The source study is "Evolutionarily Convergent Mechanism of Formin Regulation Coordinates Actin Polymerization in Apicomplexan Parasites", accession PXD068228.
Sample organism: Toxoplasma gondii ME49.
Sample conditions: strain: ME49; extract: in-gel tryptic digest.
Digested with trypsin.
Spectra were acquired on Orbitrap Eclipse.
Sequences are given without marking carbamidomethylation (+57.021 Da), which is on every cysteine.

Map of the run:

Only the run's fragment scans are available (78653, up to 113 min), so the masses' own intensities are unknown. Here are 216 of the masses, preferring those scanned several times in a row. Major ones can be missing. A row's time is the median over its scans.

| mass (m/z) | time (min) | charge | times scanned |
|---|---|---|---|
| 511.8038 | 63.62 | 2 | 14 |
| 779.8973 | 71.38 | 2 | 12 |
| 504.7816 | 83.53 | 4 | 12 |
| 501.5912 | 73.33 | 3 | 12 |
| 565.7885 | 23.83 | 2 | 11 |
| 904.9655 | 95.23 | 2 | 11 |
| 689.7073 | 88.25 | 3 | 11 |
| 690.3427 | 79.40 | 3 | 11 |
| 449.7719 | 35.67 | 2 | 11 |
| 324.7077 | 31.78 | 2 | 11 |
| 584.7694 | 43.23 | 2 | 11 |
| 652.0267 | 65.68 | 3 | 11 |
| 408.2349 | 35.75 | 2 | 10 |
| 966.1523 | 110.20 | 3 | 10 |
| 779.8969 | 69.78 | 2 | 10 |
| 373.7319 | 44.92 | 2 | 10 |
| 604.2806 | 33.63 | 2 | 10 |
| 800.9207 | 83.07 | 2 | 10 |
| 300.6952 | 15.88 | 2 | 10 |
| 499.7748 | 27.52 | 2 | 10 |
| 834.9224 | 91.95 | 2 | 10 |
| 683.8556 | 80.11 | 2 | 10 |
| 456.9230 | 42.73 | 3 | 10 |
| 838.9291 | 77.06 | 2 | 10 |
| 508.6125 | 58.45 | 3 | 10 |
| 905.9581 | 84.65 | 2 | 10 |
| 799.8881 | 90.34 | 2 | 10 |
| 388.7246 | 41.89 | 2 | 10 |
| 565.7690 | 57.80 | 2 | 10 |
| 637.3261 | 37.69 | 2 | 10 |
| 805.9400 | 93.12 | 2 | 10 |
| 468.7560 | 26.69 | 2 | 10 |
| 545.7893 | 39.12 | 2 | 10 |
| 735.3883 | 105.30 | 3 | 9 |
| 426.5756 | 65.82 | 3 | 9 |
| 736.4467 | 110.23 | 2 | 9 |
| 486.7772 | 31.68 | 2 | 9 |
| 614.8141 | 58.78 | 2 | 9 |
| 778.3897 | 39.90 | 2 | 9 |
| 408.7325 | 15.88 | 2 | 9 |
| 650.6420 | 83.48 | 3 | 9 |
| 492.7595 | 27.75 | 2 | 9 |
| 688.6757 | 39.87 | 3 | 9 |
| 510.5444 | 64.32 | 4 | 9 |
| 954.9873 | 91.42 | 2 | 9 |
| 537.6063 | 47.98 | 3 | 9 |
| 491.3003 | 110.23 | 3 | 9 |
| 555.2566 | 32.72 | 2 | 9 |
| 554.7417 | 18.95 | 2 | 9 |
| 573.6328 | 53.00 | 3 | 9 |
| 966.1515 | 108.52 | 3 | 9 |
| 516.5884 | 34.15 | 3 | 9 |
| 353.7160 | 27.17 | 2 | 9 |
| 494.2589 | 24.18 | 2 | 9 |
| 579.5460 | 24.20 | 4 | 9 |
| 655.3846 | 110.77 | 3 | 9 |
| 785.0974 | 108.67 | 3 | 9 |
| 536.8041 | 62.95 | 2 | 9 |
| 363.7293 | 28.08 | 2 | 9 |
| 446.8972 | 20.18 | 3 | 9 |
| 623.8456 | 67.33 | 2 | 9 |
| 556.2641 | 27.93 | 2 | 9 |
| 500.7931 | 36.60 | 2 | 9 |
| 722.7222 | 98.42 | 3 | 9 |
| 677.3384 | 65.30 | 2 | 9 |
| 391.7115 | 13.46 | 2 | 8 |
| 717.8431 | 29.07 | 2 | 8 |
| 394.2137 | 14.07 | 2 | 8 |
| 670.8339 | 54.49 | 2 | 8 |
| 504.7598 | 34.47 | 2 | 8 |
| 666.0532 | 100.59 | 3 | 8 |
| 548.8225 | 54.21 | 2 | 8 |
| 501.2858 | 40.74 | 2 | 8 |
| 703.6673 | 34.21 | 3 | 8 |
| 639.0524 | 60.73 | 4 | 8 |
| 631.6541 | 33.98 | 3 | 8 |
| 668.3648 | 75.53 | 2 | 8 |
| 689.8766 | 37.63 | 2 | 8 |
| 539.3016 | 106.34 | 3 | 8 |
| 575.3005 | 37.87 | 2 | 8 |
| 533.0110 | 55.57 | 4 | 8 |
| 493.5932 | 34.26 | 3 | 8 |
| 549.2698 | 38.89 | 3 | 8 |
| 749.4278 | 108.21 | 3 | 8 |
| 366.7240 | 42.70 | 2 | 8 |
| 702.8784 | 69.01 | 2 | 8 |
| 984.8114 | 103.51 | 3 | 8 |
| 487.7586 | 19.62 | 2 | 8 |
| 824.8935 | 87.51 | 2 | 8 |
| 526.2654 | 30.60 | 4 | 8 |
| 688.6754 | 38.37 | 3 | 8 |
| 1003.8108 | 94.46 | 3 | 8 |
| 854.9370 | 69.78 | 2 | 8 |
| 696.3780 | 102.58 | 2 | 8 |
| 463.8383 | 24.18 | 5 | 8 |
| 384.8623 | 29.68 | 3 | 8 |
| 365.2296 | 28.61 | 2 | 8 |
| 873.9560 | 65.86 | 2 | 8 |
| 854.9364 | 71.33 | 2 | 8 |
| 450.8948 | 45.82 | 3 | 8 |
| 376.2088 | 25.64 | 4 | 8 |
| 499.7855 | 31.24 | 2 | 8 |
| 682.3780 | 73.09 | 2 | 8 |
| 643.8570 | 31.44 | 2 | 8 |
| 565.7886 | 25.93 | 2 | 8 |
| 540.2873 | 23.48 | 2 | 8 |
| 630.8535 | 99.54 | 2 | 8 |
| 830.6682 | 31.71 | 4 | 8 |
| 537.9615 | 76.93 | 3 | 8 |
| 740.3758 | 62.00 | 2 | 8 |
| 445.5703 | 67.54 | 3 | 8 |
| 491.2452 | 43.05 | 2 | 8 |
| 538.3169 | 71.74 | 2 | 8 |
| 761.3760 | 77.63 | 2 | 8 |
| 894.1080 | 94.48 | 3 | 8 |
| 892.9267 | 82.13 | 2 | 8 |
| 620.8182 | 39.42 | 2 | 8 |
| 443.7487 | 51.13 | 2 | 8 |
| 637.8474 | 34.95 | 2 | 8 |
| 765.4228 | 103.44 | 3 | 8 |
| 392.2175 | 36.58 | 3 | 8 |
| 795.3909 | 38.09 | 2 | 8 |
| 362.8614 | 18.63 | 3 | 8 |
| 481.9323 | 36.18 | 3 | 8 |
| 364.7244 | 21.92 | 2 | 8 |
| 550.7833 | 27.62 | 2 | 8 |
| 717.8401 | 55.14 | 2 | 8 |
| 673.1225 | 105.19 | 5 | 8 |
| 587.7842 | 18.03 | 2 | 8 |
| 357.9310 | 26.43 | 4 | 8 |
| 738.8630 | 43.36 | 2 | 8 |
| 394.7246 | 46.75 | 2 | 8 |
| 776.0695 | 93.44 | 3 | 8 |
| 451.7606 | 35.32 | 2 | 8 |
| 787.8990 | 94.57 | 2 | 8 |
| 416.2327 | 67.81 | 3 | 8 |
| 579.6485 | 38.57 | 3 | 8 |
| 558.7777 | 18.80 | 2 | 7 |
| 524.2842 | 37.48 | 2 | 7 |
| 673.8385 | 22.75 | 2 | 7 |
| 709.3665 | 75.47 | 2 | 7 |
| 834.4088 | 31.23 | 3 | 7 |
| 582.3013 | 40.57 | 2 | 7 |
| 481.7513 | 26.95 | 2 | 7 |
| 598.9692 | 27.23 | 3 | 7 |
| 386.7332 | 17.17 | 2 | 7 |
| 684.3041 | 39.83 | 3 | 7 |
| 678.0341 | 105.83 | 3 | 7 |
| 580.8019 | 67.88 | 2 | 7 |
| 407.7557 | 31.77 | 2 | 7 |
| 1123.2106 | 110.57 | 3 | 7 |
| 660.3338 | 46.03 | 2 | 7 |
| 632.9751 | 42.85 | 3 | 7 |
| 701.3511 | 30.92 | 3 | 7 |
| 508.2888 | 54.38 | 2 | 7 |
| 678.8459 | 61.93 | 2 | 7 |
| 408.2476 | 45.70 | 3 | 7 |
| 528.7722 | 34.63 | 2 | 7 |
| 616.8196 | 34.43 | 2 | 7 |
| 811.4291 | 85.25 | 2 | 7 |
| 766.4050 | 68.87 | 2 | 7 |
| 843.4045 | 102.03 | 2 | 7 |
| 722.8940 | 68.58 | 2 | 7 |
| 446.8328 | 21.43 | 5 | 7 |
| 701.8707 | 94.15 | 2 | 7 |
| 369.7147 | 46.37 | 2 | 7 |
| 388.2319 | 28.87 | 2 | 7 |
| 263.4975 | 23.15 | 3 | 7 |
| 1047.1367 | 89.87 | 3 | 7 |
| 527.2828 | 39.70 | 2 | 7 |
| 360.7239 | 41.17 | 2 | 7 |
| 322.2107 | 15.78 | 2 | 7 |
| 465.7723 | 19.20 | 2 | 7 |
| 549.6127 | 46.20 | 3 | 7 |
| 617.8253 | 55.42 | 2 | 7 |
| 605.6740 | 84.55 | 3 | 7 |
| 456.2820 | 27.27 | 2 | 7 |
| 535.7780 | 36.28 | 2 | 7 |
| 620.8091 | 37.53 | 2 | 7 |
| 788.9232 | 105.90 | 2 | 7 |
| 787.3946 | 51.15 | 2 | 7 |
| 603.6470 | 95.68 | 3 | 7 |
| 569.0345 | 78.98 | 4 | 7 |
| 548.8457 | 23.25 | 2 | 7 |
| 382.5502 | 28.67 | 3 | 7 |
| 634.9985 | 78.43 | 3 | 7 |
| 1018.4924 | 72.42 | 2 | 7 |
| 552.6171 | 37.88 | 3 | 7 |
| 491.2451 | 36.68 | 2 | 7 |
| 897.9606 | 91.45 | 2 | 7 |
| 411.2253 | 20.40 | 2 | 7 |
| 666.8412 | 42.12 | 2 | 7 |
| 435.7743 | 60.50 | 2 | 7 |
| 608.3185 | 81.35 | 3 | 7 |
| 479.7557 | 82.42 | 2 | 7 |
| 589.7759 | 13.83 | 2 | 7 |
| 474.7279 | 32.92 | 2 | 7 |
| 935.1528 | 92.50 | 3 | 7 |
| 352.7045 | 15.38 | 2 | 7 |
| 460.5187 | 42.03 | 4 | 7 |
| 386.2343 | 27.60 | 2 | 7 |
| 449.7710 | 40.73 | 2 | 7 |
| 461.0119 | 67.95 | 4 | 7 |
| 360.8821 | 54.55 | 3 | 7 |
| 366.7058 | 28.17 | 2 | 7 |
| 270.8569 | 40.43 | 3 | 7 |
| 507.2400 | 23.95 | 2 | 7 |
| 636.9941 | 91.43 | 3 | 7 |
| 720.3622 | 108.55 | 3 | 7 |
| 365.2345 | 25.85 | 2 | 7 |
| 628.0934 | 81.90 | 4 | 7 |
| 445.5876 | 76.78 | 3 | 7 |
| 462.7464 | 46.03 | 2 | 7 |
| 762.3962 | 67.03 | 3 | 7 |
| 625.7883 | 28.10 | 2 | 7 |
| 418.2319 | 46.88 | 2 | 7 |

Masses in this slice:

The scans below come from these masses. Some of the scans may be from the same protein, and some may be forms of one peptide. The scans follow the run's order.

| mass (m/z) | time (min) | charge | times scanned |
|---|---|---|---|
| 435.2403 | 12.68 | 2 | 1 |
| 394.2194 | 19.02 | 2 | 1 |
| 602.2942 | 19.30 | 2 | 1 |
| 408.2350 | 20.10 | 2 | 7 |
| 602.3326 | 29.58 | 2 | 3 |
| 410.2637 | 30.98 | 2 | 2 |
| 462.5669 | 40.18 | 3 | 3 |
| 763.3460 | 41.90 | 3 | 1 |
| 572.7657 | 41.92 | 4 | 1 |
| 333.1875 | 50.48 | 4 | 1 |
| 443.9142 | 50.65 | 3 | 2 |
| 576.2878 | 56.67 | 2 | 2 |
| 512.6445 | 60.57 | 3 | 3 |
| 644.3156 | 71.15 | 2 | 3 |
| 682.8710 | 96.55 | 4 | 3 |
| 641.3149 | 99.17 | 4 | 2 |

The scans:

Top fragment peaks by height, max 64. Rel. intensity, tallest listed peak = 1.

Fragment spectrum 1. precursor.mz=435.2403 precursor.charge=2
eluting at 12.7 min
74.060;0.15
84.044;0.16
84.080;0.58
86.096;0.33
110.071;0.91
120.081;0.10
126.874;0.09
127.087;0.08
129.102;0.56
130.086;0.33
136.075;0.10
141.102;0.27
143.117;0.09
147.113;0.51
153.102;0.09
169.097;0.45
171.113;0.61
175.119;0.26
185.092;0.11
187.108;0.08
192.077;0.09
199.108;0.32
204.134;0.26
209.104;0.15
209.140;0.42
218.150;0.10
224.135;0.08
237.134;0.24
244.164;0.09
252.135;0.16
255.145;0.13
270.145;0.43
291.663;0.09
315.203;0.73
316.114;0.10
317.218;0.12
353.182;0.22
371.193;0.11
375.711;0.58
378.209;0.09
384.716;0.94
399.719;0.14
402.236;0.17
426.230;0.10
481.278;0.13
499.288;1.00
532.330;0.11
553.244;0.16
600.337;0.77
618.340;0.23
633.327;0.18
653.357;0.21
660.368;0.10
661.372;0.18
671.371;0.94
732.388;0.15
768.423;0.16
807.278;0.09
Ions assigned: y1 +K 147.113, y2 +A 218.150, y3 +P 315.203, y4 +S 402.236, y5 +P 499.288, y6 +T 600.337, y7 +A 671.371, y8 +P 768.423, y8++ 384.716, b2 +TP 199.108, b3 +A 270.145, b4 +T 371.193, y1-H2O 129.102, y1-NH3 130.086, y5-H2O 481.278, y6-H2O++ 291.663, y7-H2O 653.357, y8-H2O++ 375.711, b3-H2O 252.135, b4-H2O 353.182, a1 74.060, a2 171.113, prec-H2O++ 426.230, internal-PA-CO 141.102, internal-PA 169.097, internal-PS 185.092, imm(K-NH3) 84.080
Suggested sequence: TPATPSPAK
Probability: 99%
Other contenders: none close
Protein: Phospholipase (TGME49_306330, S8EYN1)

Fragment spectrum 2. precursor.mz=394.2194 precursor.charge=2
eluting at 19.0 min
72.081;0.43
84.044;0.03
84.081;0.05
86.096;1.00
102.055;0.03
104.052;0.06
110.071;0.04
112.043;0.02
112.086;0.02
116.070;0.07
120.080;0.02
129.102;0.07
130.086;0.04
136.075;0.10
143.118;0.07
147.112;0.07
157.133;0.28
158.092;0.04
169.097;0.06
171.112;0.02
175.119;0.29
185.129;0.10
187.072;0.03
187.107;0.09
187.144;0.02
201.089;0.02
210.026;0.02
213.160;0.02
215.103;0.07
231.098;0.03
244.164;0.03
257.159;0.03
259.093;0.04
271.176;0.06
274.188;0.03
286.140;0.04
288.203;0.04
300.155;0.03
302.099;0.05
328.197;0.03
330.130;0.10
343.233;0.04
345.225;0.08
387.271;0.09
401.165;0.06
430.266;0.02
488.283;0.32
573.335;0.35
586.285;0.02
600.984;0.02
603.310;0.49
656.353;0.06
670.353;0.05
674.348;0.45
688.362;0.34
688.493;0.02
Ions assigned: y1 +R 175.119, y4 +ALE 488.283, y5 +D 603.310, y6 +A 674.348, b2 +LA 185.129, b3 +D 300.155, y1-NH3 158.092, y5-NH3 586.285, a2 157.133, internal-AD 187.072, imm(E-H2O) 84.044, imm(L/I) 86.096, imm(E) 102.055, imm(R-NH3) 112.086
Suggested sequence: LADALER
Probability: 35%
Other contenders: LADEAIR (confidence 20%)

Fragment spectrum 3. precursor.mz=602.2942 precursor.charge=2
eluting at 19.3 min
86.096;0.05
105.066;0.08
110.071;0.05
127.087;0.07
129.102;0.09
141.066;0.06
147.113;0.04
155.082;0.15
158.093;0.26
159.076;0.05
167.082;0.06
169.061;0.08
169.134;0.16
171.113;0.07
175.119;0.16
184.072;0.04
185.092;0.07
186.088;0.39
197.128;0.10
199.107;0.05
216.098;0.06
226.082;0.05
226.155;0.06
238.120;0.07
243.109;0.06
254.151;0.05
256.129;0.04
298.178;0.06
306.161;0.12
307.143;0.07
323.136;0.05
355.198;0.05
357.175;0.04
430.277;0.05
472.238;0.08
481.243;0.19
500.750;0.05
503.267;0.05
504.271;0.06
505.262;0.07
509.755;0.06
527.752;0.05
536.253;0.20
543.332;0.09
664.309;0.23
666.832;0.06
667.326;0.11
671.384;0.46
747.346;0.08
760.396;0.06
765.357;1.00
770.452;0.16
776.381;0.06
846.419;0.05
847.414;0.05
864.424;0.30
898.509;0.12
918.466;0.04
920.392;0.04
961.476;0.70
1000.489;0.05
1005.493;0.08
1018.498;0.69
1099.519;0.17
Ions assigned: y1 +R 175.119, y2 +M 306.161, y4 +TE 536.253, y5 +Q 664.309, y6 +T 765.357, y7 +V 864.424, y8 +P 961.476, y8++ 481.243, y9 +G 1018.498, y9++ 509.755, b2 +NA 186.088, b3 +G 243.109, y6-H2O 747.346, y7-H2O 846.419, y8-H2O++ 472.238, y9-H2O 1000.489, y9-H2O++ 500.750, b2-NH3 169.061, b3-NH3 226.082, b4-NH3 323.136, a2 158.093, internal-GP-CO 127.087, internal-GP 155.082, internal-PV-CO 169.134, internal-PV 197.128, internal-GPV 254.151, internal-PVT 298.178, internal-GPVT 355.198
Suggested sequence: NAGPVTQTEMR
Probability: 99%
Other contenders: none close
Protein: Phospholipase (TGME49_306330, S8EYN1)

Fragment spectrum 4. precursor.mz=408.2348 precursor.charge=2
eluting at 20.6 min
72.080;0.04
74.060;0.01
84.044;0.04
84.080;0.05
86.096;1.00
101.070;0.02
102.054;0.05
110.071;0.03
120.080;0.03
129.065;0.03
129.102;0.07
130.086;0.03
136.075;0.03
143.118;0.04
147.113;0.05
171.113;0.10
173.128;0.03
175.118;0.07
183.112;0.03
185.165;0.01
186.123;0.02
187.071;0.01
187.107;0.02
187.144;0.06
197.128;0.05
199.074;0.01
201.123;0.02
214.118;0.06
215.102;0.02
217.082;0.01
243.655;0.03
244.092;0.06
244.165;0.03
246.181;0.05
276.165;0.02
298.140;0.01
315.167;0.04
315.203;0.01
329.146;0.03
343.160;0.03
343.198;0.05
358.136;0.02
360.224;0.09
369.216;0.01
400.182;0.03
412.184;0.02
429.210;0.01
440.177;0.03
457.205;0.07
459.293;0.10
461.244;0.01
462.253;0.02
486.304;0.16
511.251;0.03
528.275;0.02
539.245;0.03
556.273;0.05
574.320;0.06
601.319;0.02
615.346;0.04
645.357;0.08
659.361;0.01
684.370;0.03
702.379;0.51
Ions assigned: y1 +K 147.113, y2 +V 246.181, y3 +N 360.224, y4 +V 459.293, y5 +D 574.320, y6 +A 645.357, y7 +G 702.379, b2 +IG 171.113, y1-H2O 129.102, y1-NH3 130.086, y3-NH3 343.198, y7-H2O 684.370, a2 143.118, internal-GA-CO 101.070, internal-GA 129.065, internal-VN-CO 186.123, internal-AD 187.071, internal-DV-CO 187.107, internal-VN 214.118, internal-DV 215.102, internal-GAD 244.092, internal-DVN 329.146, internal-GADV 343.160, internal-ADVN 400.182, imm(V) 72.080, imm(K-NH3) 84.080, imm(L/I) 86.096
Suggested sequence: IGADVNVK
Probability: 99%
Other contenders: none close
Protein: Phospholipase (TGME49_306330, S8EYN1)

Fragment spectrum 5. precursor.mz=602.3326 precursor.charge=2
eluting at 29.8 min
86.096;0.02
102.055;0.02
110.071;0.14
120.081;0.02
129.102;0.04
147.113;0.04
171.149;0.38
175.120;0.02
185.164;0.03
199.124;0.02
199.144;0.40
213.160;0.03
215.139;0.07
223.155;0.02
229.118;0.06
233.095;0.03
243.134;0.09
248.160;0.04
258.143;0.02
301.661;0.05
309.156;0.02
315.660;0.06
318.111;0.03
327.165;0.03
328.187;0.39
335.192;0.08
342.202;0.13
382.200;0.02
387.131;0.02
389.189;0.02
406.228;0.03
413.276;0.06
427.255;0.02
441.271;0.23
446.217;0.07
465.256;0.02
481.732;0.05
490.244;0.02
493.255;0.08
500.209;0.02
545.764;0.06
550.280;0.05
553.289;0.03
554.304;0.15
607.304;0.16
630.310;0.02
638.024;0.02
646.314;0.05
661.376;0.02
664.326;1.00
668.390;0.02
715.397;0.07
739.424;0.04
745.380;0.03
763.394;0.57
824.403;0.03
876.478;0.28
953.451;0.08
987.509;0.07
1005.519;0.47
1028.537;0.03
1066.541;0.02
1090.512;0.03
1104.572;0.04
Ions assigned: y1 +K 147.113, y2 +T 248.160, y3 +S 335.192, y4 +A 406.228, y6 +GS 550.280, y7 +G 607.304, y8 +G 664.326, y9 +V 763.394, y9++ 382.200, y10 +L 876.478, y11 +E 1005.519, b2 +VV 199.144, b3 +E 328.187, b4 +L 441.271, y1-H2O 129.102, y8-H2O 646.314, y9-H2O 745.380, y11-H2O 987.509, a2 171.149, a4 413.276, internal-LV-CO 185.164, internal-LV 213.160, internal-EL-CO 215.139, internal-VE 229.118, internal-EL 243.134, internal-VEL 342.202, imm(L/I) 86.096, imm(E) 102.055
Suggested sequence: VVELVGGGSASTK
Probability: 99%
Other contenders: none close
Protein: Phospholipase (TGME49_306330, S8EYN1)

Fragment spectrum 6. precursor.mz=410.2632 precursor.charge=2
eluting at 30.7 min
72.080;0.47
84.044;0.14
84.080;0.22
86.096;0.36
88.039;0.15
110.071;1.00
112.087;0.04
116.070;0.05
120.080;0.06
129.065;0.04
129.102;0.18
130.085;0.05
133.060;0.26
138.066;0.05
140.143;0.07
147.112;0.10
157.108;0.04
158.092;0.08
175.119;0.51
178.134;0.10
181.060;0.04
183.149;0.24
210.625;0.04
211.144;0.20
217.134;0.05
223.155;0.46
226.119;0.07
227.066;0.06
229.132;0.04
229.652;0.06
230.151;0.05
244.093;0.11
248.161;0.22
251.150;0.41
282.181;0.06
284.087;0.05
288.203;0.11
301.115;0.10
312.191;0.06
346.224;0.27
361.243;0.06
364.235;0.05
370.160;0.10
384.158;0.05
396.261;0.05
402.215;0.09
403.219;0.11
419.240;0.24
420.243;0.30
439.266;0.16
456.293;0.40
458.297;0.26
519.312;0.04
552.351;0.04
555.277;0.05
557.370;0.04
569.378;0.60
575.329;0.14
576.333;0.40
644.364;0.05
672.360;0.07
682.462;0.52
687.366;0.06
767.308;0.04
Ions assigned: y1 +R 175.119, y4 +PLA 456.293, y5 +L 569.378, y6 +L 682.462, b2 +HL 251.150, b3 +L 364.235, y1-H2O 157.108, y1-NH3 158.092, y2-NH3 229.132, y4-NH3 439.266, y5-NH3 552.351, b3-H2O 346.224, a2 223.155, internal-LP-CO 183.149, internal-LP 211.144, internal-PLA 282.181, imm(L/I) 86.096, imm(H) 110.071, imm(R-NH3) 112.087
Suggested sequence: HLLPLAR
Probability: 99%
Other contenders: none close
Protein: Phospholipase (TGME49_306330, S8EYN1)

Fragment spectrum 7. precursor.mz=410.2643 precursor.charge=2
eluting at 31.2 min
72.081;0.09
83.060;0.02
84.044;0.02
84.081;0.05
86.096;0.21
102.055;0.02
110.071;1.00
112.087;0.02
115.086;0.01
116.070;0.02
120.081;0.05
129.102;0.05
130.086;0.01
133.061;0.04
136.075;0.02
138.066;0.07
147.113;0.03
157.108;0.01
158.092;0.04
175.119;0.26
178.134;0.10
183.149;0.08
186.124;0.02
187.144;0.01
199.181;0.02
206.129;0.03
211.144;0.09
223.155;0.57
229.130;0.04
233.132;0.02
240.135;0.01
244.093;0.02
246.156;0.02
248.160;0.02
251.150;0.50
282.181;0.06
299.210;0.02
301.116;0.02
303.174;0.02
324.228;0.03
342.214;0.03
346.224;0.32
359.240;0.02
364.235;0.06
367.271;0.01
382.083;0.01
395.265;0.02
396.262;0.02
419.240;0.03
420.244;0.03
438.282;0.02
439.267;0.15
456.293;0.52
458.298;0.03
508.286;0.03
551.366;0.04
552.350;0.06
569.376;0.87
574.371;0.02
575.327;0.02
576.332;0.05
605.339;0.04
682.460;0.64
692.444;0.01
The same precursor as scan 6. Shared peaks include scan 6's b2, b3, y1, y4, y5 and y6.
Ions assigned: y1 +R 175.119, y2 +A 246.156, y3 +L 359.240, y4 +P 456.293, y5 +L 569.376, y6 +L 682.460, b2 +HL 251.150, b3 +L 364.235, b5 +PL 574.371, y1-H2O 157.108, y1-NH3 158.092, y2-NH3 229.130, y3-NH3 342.214, y4-H2O 438.282, y4-NH3 439.267, y5-NH3 552.350, b3-H2O 346.224, a2 223.155, internal-LP-CO 183.149, internal-LP 211.144, internal-PLA 282.181, internal-LLP 324.228, internal-LPLA 395.265, imm(L/I) 86.096, imm(H) 110.071, imm(R-NH3) 112.087
Suggested sequence: HLLPLAR
Probability: 99%
Other contenders: none close
Protein: Phospholipase (TGME49_306330, S8EYN1)

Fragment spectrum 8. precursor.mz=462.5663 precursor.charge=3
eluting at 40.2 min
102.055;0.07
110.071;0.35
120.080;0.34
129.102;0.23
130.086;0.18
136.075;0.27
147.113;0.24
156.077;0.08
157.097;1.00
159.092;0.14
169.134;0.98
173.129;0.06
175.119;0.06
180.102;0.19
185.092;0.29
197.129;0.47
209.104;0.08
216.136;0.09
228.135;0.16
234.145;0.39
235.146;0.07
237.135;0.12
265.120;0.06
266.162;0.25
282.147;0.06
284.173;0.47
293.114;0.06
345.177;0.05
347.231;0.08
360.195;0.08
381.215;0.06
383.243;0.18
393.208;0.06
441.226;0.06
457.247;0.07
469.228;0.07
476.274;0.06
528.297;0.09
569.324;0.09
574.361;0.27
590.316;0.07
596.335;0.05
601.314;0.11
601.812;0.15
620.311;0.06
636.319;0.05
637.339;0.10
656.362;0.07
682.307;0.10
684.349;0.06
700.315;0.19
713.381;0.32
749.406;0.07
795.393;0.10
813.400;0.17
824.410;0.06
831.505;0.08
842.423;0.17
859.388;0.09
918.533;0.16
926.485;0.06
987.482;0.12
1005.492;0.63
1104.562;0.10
Ions assigned: y1 +K 147.113, y2 +H 284.173, y3 +V 383.243, y4 +W 569.324, y5 +S 656.362, y6 +G 713.381, y7 +E 842.423, y8 +Y 1005.492, y9 +V 1104.562, y10++ +P 601.314, b2 +SP 185.092, b3 +P 282.147, b4 +V 381.215, b11++ 620.311, y1-H2O 129.102, y1-NH3 130.086, y2-H2O 266.162, y7-H2O 824.410, y8-H2O 987.482, a2 157.097, internal-PV-CO 169.134, internal-PV 197.129, internal-VH 237.135, internal-YE-CO 265.120, internal-YE 293.114, internal-PVY 360.195, internal-PPVY 457.247, imm(E) 102.055, imm(H) 110.071, imm(Y) 136.075, imm(W) 159.092, y10++ 13C 601.812
Suggested sequence: SPPVYEGSWVHK
Probability: 99%
Other contenders: none close
Protein: Phospholipase (TGME49_306330, S8EYN1)
Probably mixed in: LM[Oxidation]AHSGSLLNLSK [z=3] - y2 234.145, y3 347.231, b4 469.228, y5 574.361, b7 700.315, b8 813.400, y8 831.505, y9 918.533, b9 926.485

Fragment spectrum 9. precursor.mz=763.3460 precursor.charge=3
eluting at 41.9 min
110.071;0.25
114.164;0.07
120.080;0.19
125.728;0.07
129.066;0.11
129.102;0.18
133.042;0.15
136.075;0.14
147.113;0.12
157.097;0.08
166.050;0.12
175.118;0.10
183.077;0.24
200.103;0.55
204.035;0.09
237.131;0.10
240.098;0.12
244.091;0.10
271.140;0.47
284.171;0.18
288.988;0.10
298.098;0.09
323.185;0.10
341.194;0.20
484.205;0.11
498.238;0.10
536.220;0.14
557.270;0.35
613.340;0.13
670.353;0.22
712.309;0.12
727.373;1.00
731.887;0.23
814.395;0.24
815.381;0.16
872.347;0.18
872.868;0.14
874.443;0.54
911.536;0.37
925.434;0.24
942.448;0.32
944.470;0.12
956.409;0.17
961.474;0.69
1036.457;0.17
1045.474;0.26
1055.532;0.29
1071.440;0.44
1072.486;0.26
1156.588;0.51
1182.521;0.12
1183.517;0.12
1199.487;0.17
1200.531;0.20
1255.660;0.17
Ions assigned: y1 +K 147.113, y2 +H 284.171, y3 +G 341.194, y5 +SE 557.270, y6 +L 670.353, y7 +G 727.373, y8 +F 874.443, y9 +S 961.474, b2 +AQ 200.103, b8 956.409, b9 +D 1071.440, b9++ 536.220, b10 +Q 1199.487, y1-H2O 129.102, y3-H2O 323.185, y18-NH3++ 1036.457, b2-NH3 183.077, internal-DQ 244.091, internal-HC 298.098, imm(H) 110.071, imm(F) 120.080, imm(C(cam)) 133.042
Suggested sequence: AQCSVHCLDQQSFGLSEGHK
Probability: 99%
Other contenders: none close
Protein: Phospholipase (TGME49_306330, S8EYN1)

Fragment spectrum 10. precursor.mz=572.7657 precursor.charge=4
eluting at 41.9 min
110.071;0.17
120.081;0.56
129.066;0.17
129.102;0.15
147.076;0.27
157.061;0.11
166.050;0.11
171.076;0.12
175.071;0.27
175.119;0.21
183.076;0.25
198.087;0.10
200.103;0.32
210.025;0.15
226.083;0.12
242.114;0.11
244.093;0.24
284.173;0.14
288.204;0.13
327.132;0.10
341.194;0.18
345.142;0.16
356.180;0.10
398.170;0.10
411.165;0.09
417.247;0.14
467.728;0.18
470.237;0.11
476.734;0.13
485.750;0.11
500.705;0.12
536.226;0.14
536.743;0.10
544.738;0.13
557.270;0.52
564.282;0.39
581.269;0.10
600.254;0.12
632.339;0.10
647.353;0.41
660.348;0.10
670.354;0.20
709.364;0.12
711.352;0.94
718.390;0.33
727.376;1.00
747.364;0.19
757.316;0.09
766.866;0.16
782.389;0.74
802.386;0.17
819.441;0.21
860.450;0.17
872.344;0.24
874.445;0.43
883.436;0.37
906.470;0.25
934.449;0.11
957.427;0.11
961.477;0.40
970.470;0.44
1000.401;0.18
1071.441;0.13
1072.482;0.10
The same neutral mass as scan 9, in a different charge state and at about the same time. Shared peaks include that scan's b9++, y2, y3, y5, y6, y7, y8 and y9.
Ions assigned: y2 +HK 284.173, y3 +G 341.194, y4 +E 470.237, y5 +S 557.270, y6 +L 670.354, y7 +G 727.376, y8 +F 874.445, y9 +S 961.477, b2 +AQ 200.103, b9 1071.441, b9++ 536.226, b10++ +Q 600.254, y1-H2O 129.102, y7-H2O 709.364, b2-NH3 183.076, internal-SEGH 411.165, imm(H) 110.071, imm(F) 120.081
Suggested sequence: AQCSVHCLDQQSFGLSEGHK
Probability: 90%
Other contenders: none close
Protein: Phospholipase (TGME49_306330, S8EYN1)

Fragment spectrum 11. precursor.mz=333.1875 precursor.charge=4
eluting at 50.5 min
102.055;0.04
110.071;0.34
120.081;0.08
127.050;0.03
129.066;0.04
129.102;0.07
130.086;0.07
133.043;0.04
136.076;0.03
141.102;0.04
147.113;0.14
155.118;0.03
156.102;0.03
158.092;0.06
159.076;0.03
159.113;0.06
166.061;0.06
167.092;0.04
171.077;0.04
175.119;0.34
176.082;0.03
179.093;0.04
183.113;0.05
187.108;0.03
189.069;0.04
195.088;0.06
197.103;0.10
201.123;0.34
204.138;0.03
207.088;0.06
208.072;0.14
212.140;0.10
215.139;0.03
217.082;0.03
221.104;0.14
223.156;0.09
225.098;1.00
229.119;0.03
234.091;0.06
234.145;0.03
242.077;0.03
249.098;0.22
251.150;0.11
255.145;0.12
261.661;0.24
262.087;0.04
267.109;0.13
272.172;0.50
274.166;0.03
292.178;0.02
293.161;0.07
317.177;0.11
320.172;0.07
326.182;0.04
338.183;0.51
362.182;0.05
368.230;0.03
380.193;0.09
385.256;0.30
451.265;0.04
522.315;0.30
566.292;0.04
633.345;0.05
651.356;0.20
Ions assigned: y1 +R 175.119, y2 +P 272.172, y3 +L 385.256, y4 +H 522.315, y4++ 261.661, y5 +E 651.356, y5++ 326.182, b2 +SH 225.098, b3 +I 338.183, b4 +L 451.265, b5 +D 566.292, y1-NH3 158.092, y2-NH3 255.145, y3-NH3 368.230, y5-H2O 633.345, y5-H2O++ 317.177, b2-H2O 207.088, b3-H2O 320.172, a2 197.103, internal-LD-CO 201.123, internal-HI-CO 223.156, internal-LD 229.119, internal-EH-H2O 249.098, internal-HI 251.150, internal-EH 267.109, internal-IEH-H2O 362.182, internal-IEH 380.193, imm(E) 102.055, imm(H) 110.071
Suggested sequence: SHILDIEHLPR
Probability: 99%
Other contenders: none close
Protein: Phospholipase (TGME49_306330, S8EYN1)

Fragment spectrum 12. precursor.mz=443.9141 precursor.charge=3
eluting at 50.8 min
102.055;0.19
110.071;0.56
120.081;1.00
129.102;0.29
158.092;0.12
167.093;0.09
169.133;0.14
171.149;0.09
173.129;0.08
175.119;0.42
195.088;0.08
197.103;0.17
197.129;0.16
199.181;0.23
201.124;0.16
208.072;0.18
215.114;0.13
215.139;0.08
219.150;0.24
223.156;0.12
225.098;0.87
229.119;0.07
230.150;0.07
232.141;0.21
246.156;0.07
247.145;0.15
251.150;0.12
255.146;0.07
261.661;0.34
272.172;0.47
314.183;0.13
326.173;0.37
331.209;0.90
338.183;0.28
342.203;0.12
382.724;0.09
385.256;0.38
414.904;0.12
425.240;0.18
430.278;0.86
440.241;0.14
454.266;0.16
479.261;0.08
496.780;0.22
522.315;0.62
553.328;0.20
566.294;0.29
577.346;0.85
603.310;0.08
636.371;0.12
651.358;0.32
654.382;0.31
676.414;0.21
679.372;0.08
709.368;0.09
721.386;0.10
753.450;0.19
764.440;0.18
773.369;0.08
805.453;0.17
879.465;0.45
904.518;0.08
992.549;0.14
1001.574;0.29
The same neutral mass as scan 11, in a different charge state and at about the same time. Recurring here: that scan's b3, b5, y1, y2, y3, y4, y4++ and y5.
Ions assigned: y1 +R 175.119, y2 +P 272.172, y3 +L 385.256, y4 +H 522.315, y4++ 261.661, y5 +E 651.358, y6 +I 764.440, y6++ 382.724, y7 +D 879.465, y7++ 440.241, y8 +L 992.549, y8++ 496.780, y9++ +I 553.328, y10+++ +H 414.904, b2 +SH 225.098, b3 +I 338.183, b5 +LD 566.294, b6 +I 679.372, y1-NH3 158.092, y2-NH3 255.146, a2 197.103, internal-HI-CO 223.156, internal-LD 229.119, internal-HI 251.150, internal-ILD 342.203, internal-HILD 479.261, imm(E) 102.055, imm(H) 110.071
Suggested sequence: SHILDIEHLPR
Probability: 99%
Other contenders: none close
Protein: Phospholipase (TGME49_306330, S8EYN1)
Probably mixed in: VTEPVEVFVVGR [z=3] - b2 201.124, y2 232.141, y3 331.209, y4 430.278, y5 577.346, y6 676.414, y7 805.453, y9 1001.574

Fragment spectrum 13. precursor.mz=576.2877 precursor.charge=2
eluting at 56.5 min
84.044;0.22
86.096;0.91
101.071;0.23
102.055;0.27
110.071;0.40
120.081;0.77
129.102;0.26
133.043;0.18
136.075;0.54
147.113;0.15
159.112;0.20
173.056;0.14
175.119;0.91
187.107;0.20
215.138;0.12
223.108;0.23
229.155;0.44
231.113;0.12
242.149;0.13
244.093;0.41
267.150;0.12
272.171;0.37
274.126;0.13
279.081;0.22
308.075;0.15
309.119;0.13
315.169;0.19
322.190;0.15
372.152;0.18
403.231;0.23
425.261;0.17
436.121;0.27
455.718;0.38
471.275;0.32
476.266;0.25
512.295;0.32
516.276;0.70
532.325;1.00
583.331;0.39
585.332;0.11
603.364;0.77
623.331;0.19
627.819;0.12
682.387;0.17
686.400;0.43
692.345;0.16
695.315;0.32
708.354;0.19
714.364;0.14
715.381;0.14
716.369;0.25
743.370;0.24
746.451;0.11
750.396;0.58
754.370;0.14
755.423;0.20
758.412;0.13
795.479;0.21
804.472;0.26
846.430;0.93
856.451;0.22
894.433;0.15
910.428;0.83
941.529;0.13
Ions assigned: y1 +R 175.119, y2 +F 322.190, y4 +PL 532.325, y5 +A 603.364, y6 +M[Oxidation] 750.396, y7 +C 910.428, y7++ 455.718, b3 +GAI 242.149, y6-CH4SO 686.400, y7-CH4SO 846.430, a2 101.071, imm(L/I) 86.096, imm(F) 120.081, imm(C(cam)) 133.043
Suggested sequence: GAICM[Oxidation]APLFR
Probability: 99%
Other contenders: none close
Protein: Phospholipase (TGME49_306330, S8EYN1)

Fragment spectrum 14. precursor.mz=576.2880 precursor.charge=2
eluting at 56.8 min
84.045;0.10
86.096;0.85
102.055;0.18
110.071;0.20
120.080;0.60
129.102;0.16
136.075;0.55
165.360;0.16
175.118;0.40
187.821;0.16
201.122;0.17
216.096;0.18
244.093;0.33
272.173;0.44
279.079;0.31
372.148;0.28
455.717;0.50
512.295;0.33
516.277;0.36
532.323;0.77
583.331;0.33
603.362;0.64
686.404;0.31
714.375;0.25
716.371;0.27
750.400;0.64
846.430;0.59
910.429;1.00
Same precursor as scan 13 and at about the same time. Shared peaks include scan 13's y1, y4, y5, y6, y7 and y7++.
Ions assigned: y1 +R 175.118, y4 +PLF 532.323, y5 +A 603.362, y6 +M[Oxidation] 750.400, y7 +C 910.429, y7++ 455.717, y7-CH4SO 846.430, imm(L/I) 86.096, imm(F) 120.080
Suggested sequence: GAICM[Oxidation]APLFR
Probability: 99%
Other contenders: none close
Protein: Phospholipase (TGME49_306330, S8EYN1)

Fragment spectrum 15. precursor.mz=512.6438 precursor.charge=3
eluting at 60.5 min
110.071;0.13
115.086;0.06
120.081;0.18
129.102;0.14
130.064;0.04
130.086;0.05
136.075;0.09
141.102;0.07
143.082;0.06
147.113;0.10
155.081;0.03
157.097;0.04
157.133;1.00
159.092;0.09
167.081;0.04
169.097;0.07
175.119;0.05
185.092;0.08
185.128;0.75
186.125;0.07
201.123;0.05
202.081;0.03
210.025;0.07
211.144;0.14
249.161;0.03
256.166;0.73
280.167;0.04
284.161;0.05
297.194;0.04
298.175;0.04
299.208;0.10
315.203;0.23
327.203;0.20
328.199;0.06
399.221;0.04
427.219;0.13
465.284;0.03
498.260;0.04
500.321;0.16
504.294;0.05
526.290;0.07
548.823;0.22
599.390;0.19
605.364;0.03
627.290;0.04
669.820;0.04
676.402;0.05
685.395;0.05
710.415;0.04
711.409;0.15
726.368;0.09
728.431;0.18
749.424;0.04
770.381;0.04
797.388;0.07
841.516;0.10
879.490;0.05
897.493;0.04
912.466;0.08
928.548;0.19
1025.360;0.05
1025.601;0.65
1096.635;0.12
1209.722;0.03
Ions assigned: y1 +K 147.113, y3 +PA 315.203, y5 +GK 500.321, y6 +V 599.390, y7 +E 728.431, y8 +L 841.516, y9 +S 928.548, y10 +P 1025.601, y11 +A 1096.635, y11++ 548.823, y12 +L 1209.722, y12++ 605.364, y14++ +AA 676.402, b2 +AL 185.128, b3 +A 256.166, b4 +A 327.203, y1-H2O 129.102, y1-NH3 130.086, y2-NH3 201.123, y3-H2O 297.194, y3-NH3 298.175, y7-H2O 710.415, y7-NH3 711.409, y10-H2O++ 504.294, a2 157.133, a4 299.208, internal-AA-CO 115.086, internal-AP-CO 141.102, internal-AA 143.082, internal-VG 157.097, internal-PS-H2O 167.081, internal-AP 169.097, internal-PS 185.092, internal-GK 186.125, internal-PSLE 427.219, internal-PSLEV 526.290
Suggested sequence: ALAALAPSLEVGKPAK
Probability: 99%
Other contenders: none close
Protein: Phospholipase (TGME49_306330, S8EYN1)

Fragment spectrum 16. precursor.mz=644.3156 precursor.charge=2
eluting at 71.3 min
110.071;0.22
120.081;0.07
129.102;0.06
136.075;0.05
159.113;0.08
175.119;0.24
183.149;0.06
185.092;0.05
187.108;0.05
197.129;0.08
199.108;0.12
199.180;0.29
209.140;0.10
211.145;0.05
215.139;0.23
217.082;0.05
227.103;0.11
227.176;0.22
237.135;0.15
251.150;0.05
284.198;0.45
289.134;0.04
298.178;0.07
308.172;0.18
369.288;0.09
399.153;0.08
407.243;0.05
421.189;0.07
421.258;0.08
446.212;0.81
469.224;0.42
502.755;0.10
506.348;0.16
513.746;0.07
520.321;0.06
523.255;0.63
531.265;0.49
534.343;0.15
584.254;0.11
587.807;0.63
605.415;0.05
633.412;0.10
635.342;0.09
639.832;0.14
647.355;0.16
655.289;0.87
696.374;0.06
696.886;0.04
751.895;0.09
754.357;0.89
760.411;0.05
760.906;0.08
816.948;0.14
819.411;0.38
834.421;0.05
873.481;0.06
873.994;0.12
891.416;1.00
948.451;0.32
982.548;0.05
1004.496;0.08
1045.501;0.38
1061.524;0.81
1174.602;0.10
Ions assigned: y1 +R 175.119, y3 +MD 421.189, y5 +LL 647.355, y7 +GD 819.411, y8 +E 948.451, y9 +P 1045.501, y9++ 523.255, b4 469.224, b7 +GDL 754.357, a2 215.139, internal-PEGD 399.153
Suggested sequence: ELPEGDLLMDR
Probability: 99%
Other contenders: none close
Protein: Phospholipase (TGME49_306330, S8EYN1)

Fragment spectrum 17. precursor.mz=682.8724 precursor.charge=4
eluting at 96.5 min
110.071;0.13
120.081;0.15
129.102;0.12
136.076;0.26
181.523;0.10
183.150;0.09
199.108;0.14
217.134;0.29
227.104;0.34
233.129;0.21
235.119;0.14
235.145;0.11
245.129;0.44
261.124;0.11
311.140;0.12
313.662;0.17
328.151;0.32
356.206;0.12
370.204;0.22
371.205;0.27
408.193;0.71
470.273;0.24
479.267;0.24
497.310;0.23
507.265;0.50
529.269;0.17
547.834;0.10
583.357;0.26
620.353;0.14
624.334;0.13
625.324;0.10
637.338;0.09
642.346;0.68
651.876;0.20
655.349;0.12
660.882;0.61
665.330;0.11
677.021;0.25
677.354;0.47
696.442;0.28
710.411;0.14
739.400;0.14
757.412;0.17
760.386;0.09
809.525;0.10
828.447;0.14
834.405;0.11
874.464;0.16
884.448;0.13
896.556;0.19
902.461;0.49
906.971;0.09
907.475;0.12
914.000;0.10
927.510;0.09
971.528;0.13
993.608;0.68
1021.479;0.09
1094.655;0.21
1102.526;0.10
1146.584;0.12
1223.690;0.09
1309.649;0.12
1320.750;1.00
Ions assigned: y3 +HSK 371.205, y4 +V 470.273, y5 +I 583.357, y6 +L 696.442, y7 +L 809.525, y8 +S 896.556, y9 +P 993.608, y9++ 497.310, y10 +T 1094.655, y10++ 547.834, y11 +E 1223.690, y12 +P 1320.750, y12++ 660.882, y13++ +V 710.411, y16++ +PFY 914.000, b5 529.269, b6 +L 642.346, b7 +P 739.400, b7++ 370.204, b8 +Y 902.461, b10 +PF 1146.584, b11 +Y 1309.649, y1-H2O 129.102, y12-H2O++ 651.876, b3-NH3 328.151, b6-H2O 624.334, b6-NH3 625.324, b8-H2O 884.448, a8 874.464, internal-TP 199.108, internal-PF-CO 217.134, internal-PE 227.104, internal-PY-CO 233.129, internal-PF 245.129, internal-PY 261.124, internal-FY 311.140, internal-YPF 408.193, internal-PFYV 507.265, imm(H) 110.071, imm(F) 120.081, imm(Y) 136.076
Suggested sequence: TKDSPLPYPFYVPETPSLLIVHSK
Probability: 99%
Other contenders: none close
Protein: Phospholipase (TGME49_306330, S8EYN1)

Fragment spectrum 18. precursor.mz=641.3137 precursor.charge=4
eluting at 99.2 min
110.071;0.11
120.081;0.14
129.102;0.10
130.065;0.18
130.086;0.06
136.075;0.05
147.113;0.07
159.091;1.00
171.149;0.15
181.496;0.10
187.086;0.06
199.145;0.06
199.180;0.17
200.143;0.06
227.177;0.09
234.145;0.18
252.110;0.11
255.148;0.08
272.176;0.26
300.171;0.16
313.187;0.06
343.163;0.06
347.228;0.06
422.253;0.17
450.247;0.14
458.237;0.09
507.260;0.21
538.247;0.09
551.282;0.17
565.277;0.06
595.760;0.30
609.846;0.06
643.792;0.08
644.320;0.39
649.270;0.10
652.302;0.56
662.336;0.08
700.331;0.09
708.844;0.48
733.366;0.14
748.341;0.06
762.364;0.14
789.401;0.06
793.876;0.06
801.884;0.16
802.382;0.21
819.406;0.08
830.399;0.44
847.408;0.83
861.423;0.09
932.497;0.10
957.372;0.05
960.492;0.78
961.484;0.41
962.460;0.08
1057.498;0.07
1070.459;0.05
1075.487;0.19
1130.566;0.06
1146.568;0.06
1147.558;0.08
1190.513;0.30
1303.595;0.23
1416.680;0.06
Ions assigned: y1 +K 147.113, y2 +S 234.145, y3 +L 347.228, y4 +C 507.260, y5 +H 644.320, y6 +W 830.399, y8 +NM 1075.487, y8++ 538.247, y9 +D 1190.513, y9++ 595.760, y10 +L 1303.595, y10++ 652.302, y11 +L 1416.680, y11++ 708.844, y12++ +W 801.884, b2 +VV 199.145, b3 +N 313.187, b4 +H 450.247, b7 +PDA 733.366, b8 +N 847.408, b9 +L 960.492, b10 +W 1146.568, y1-H2O 129.102, y1-NH3 130.086, y10-NH3++ 643.792, y11-NH3++ 700.331, b10-NH3++ 565.277, a2 171.149, a4 422.253, a9 932.497, internal-LL-CO 199.180, internal-LL 227.177, internal-NH 252.110, internal-LW-CO 272.176, internal-LW 300.171, internal-LDN 343.163, imm(H) 110.071, imm(W) 159.091, y12++ 13C 802.382
Suggested sequence: VVNHPDANLWLLDNMWHCLSK
Probability: 99%
Other contenders: none close
Protein: Phospholipase (TGME49_306330, S8EYN1)

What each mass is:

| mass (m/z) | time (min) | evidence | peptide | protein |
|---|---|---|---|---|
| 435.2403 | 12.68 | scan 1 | TPATPSPAK | Phospholipase (S8EYN1) |
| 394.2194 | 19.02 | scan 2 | LADALER (only a guess) | - |
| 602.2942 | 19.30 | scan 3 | NAGPVTQTEMR | Phospholipase (S8EYN1) |
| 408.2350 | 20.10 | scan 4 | IGADVNVK | Phospholipase (S8EYN1) |
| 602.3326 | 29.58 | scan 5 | VVELVGGGSASTK | Phospholipase (S8EYN1) |
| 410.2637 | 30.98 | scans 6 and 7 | HLLPLAR | Phospholipase (S8EYN1) |
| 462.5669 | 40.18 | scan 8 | SPPVYEGSWVHK | Phospholipase (S8EYN1) |
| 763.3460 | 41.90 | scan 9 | AQCSVHCLDQQSFGLSEGHK | Phospholipase (S8EYN1) |
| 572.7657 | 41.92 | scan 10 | AQCSVHCLDQQSFGLSEGHK | Phospholipase (S8EYN1) |
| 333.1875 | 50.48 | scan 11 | SHILDIEHLPR | Phospholipase (S8EYN1) |
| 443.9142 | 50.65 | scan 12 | SHILDIEHLPR | Phospholipase (S8EYN1) |
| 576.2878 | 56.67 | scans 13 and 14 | GAICM[Oxidation]APLFR | Phospholipase (S8EYN1) |
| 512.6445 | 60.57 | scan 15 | ALAALAPSLEVGKPAK | Phospholipase (S8EYN1) |
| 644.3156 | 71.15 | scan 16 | ELPEGDLLMDR | Phospholipase (S8EYN1) |
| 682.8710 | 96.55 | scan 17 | TKDSPLPYPFYVPETPSLLIVHSK | Phospholipase (S8EYN1) |
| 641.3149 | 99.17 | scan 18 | VVNHPDANLWLLDNMWHCLSK | Phospholipase (S8EYN1) |

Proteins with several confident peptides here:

- Scans 1, 3, 4, 5, 6, 7, 8, 9, 10, 11, 12, 13, 14, 15, 16, 17 and 18: 13 peptides of Phospholipase (TGME49_306330, S8EYN1). These scans cover residues 10-18, 36-46, 91-102, 106-125, 129-139, 174-186, 207-216, 226-248, 301-324, 368-399 and 409-416 of its 582 residues.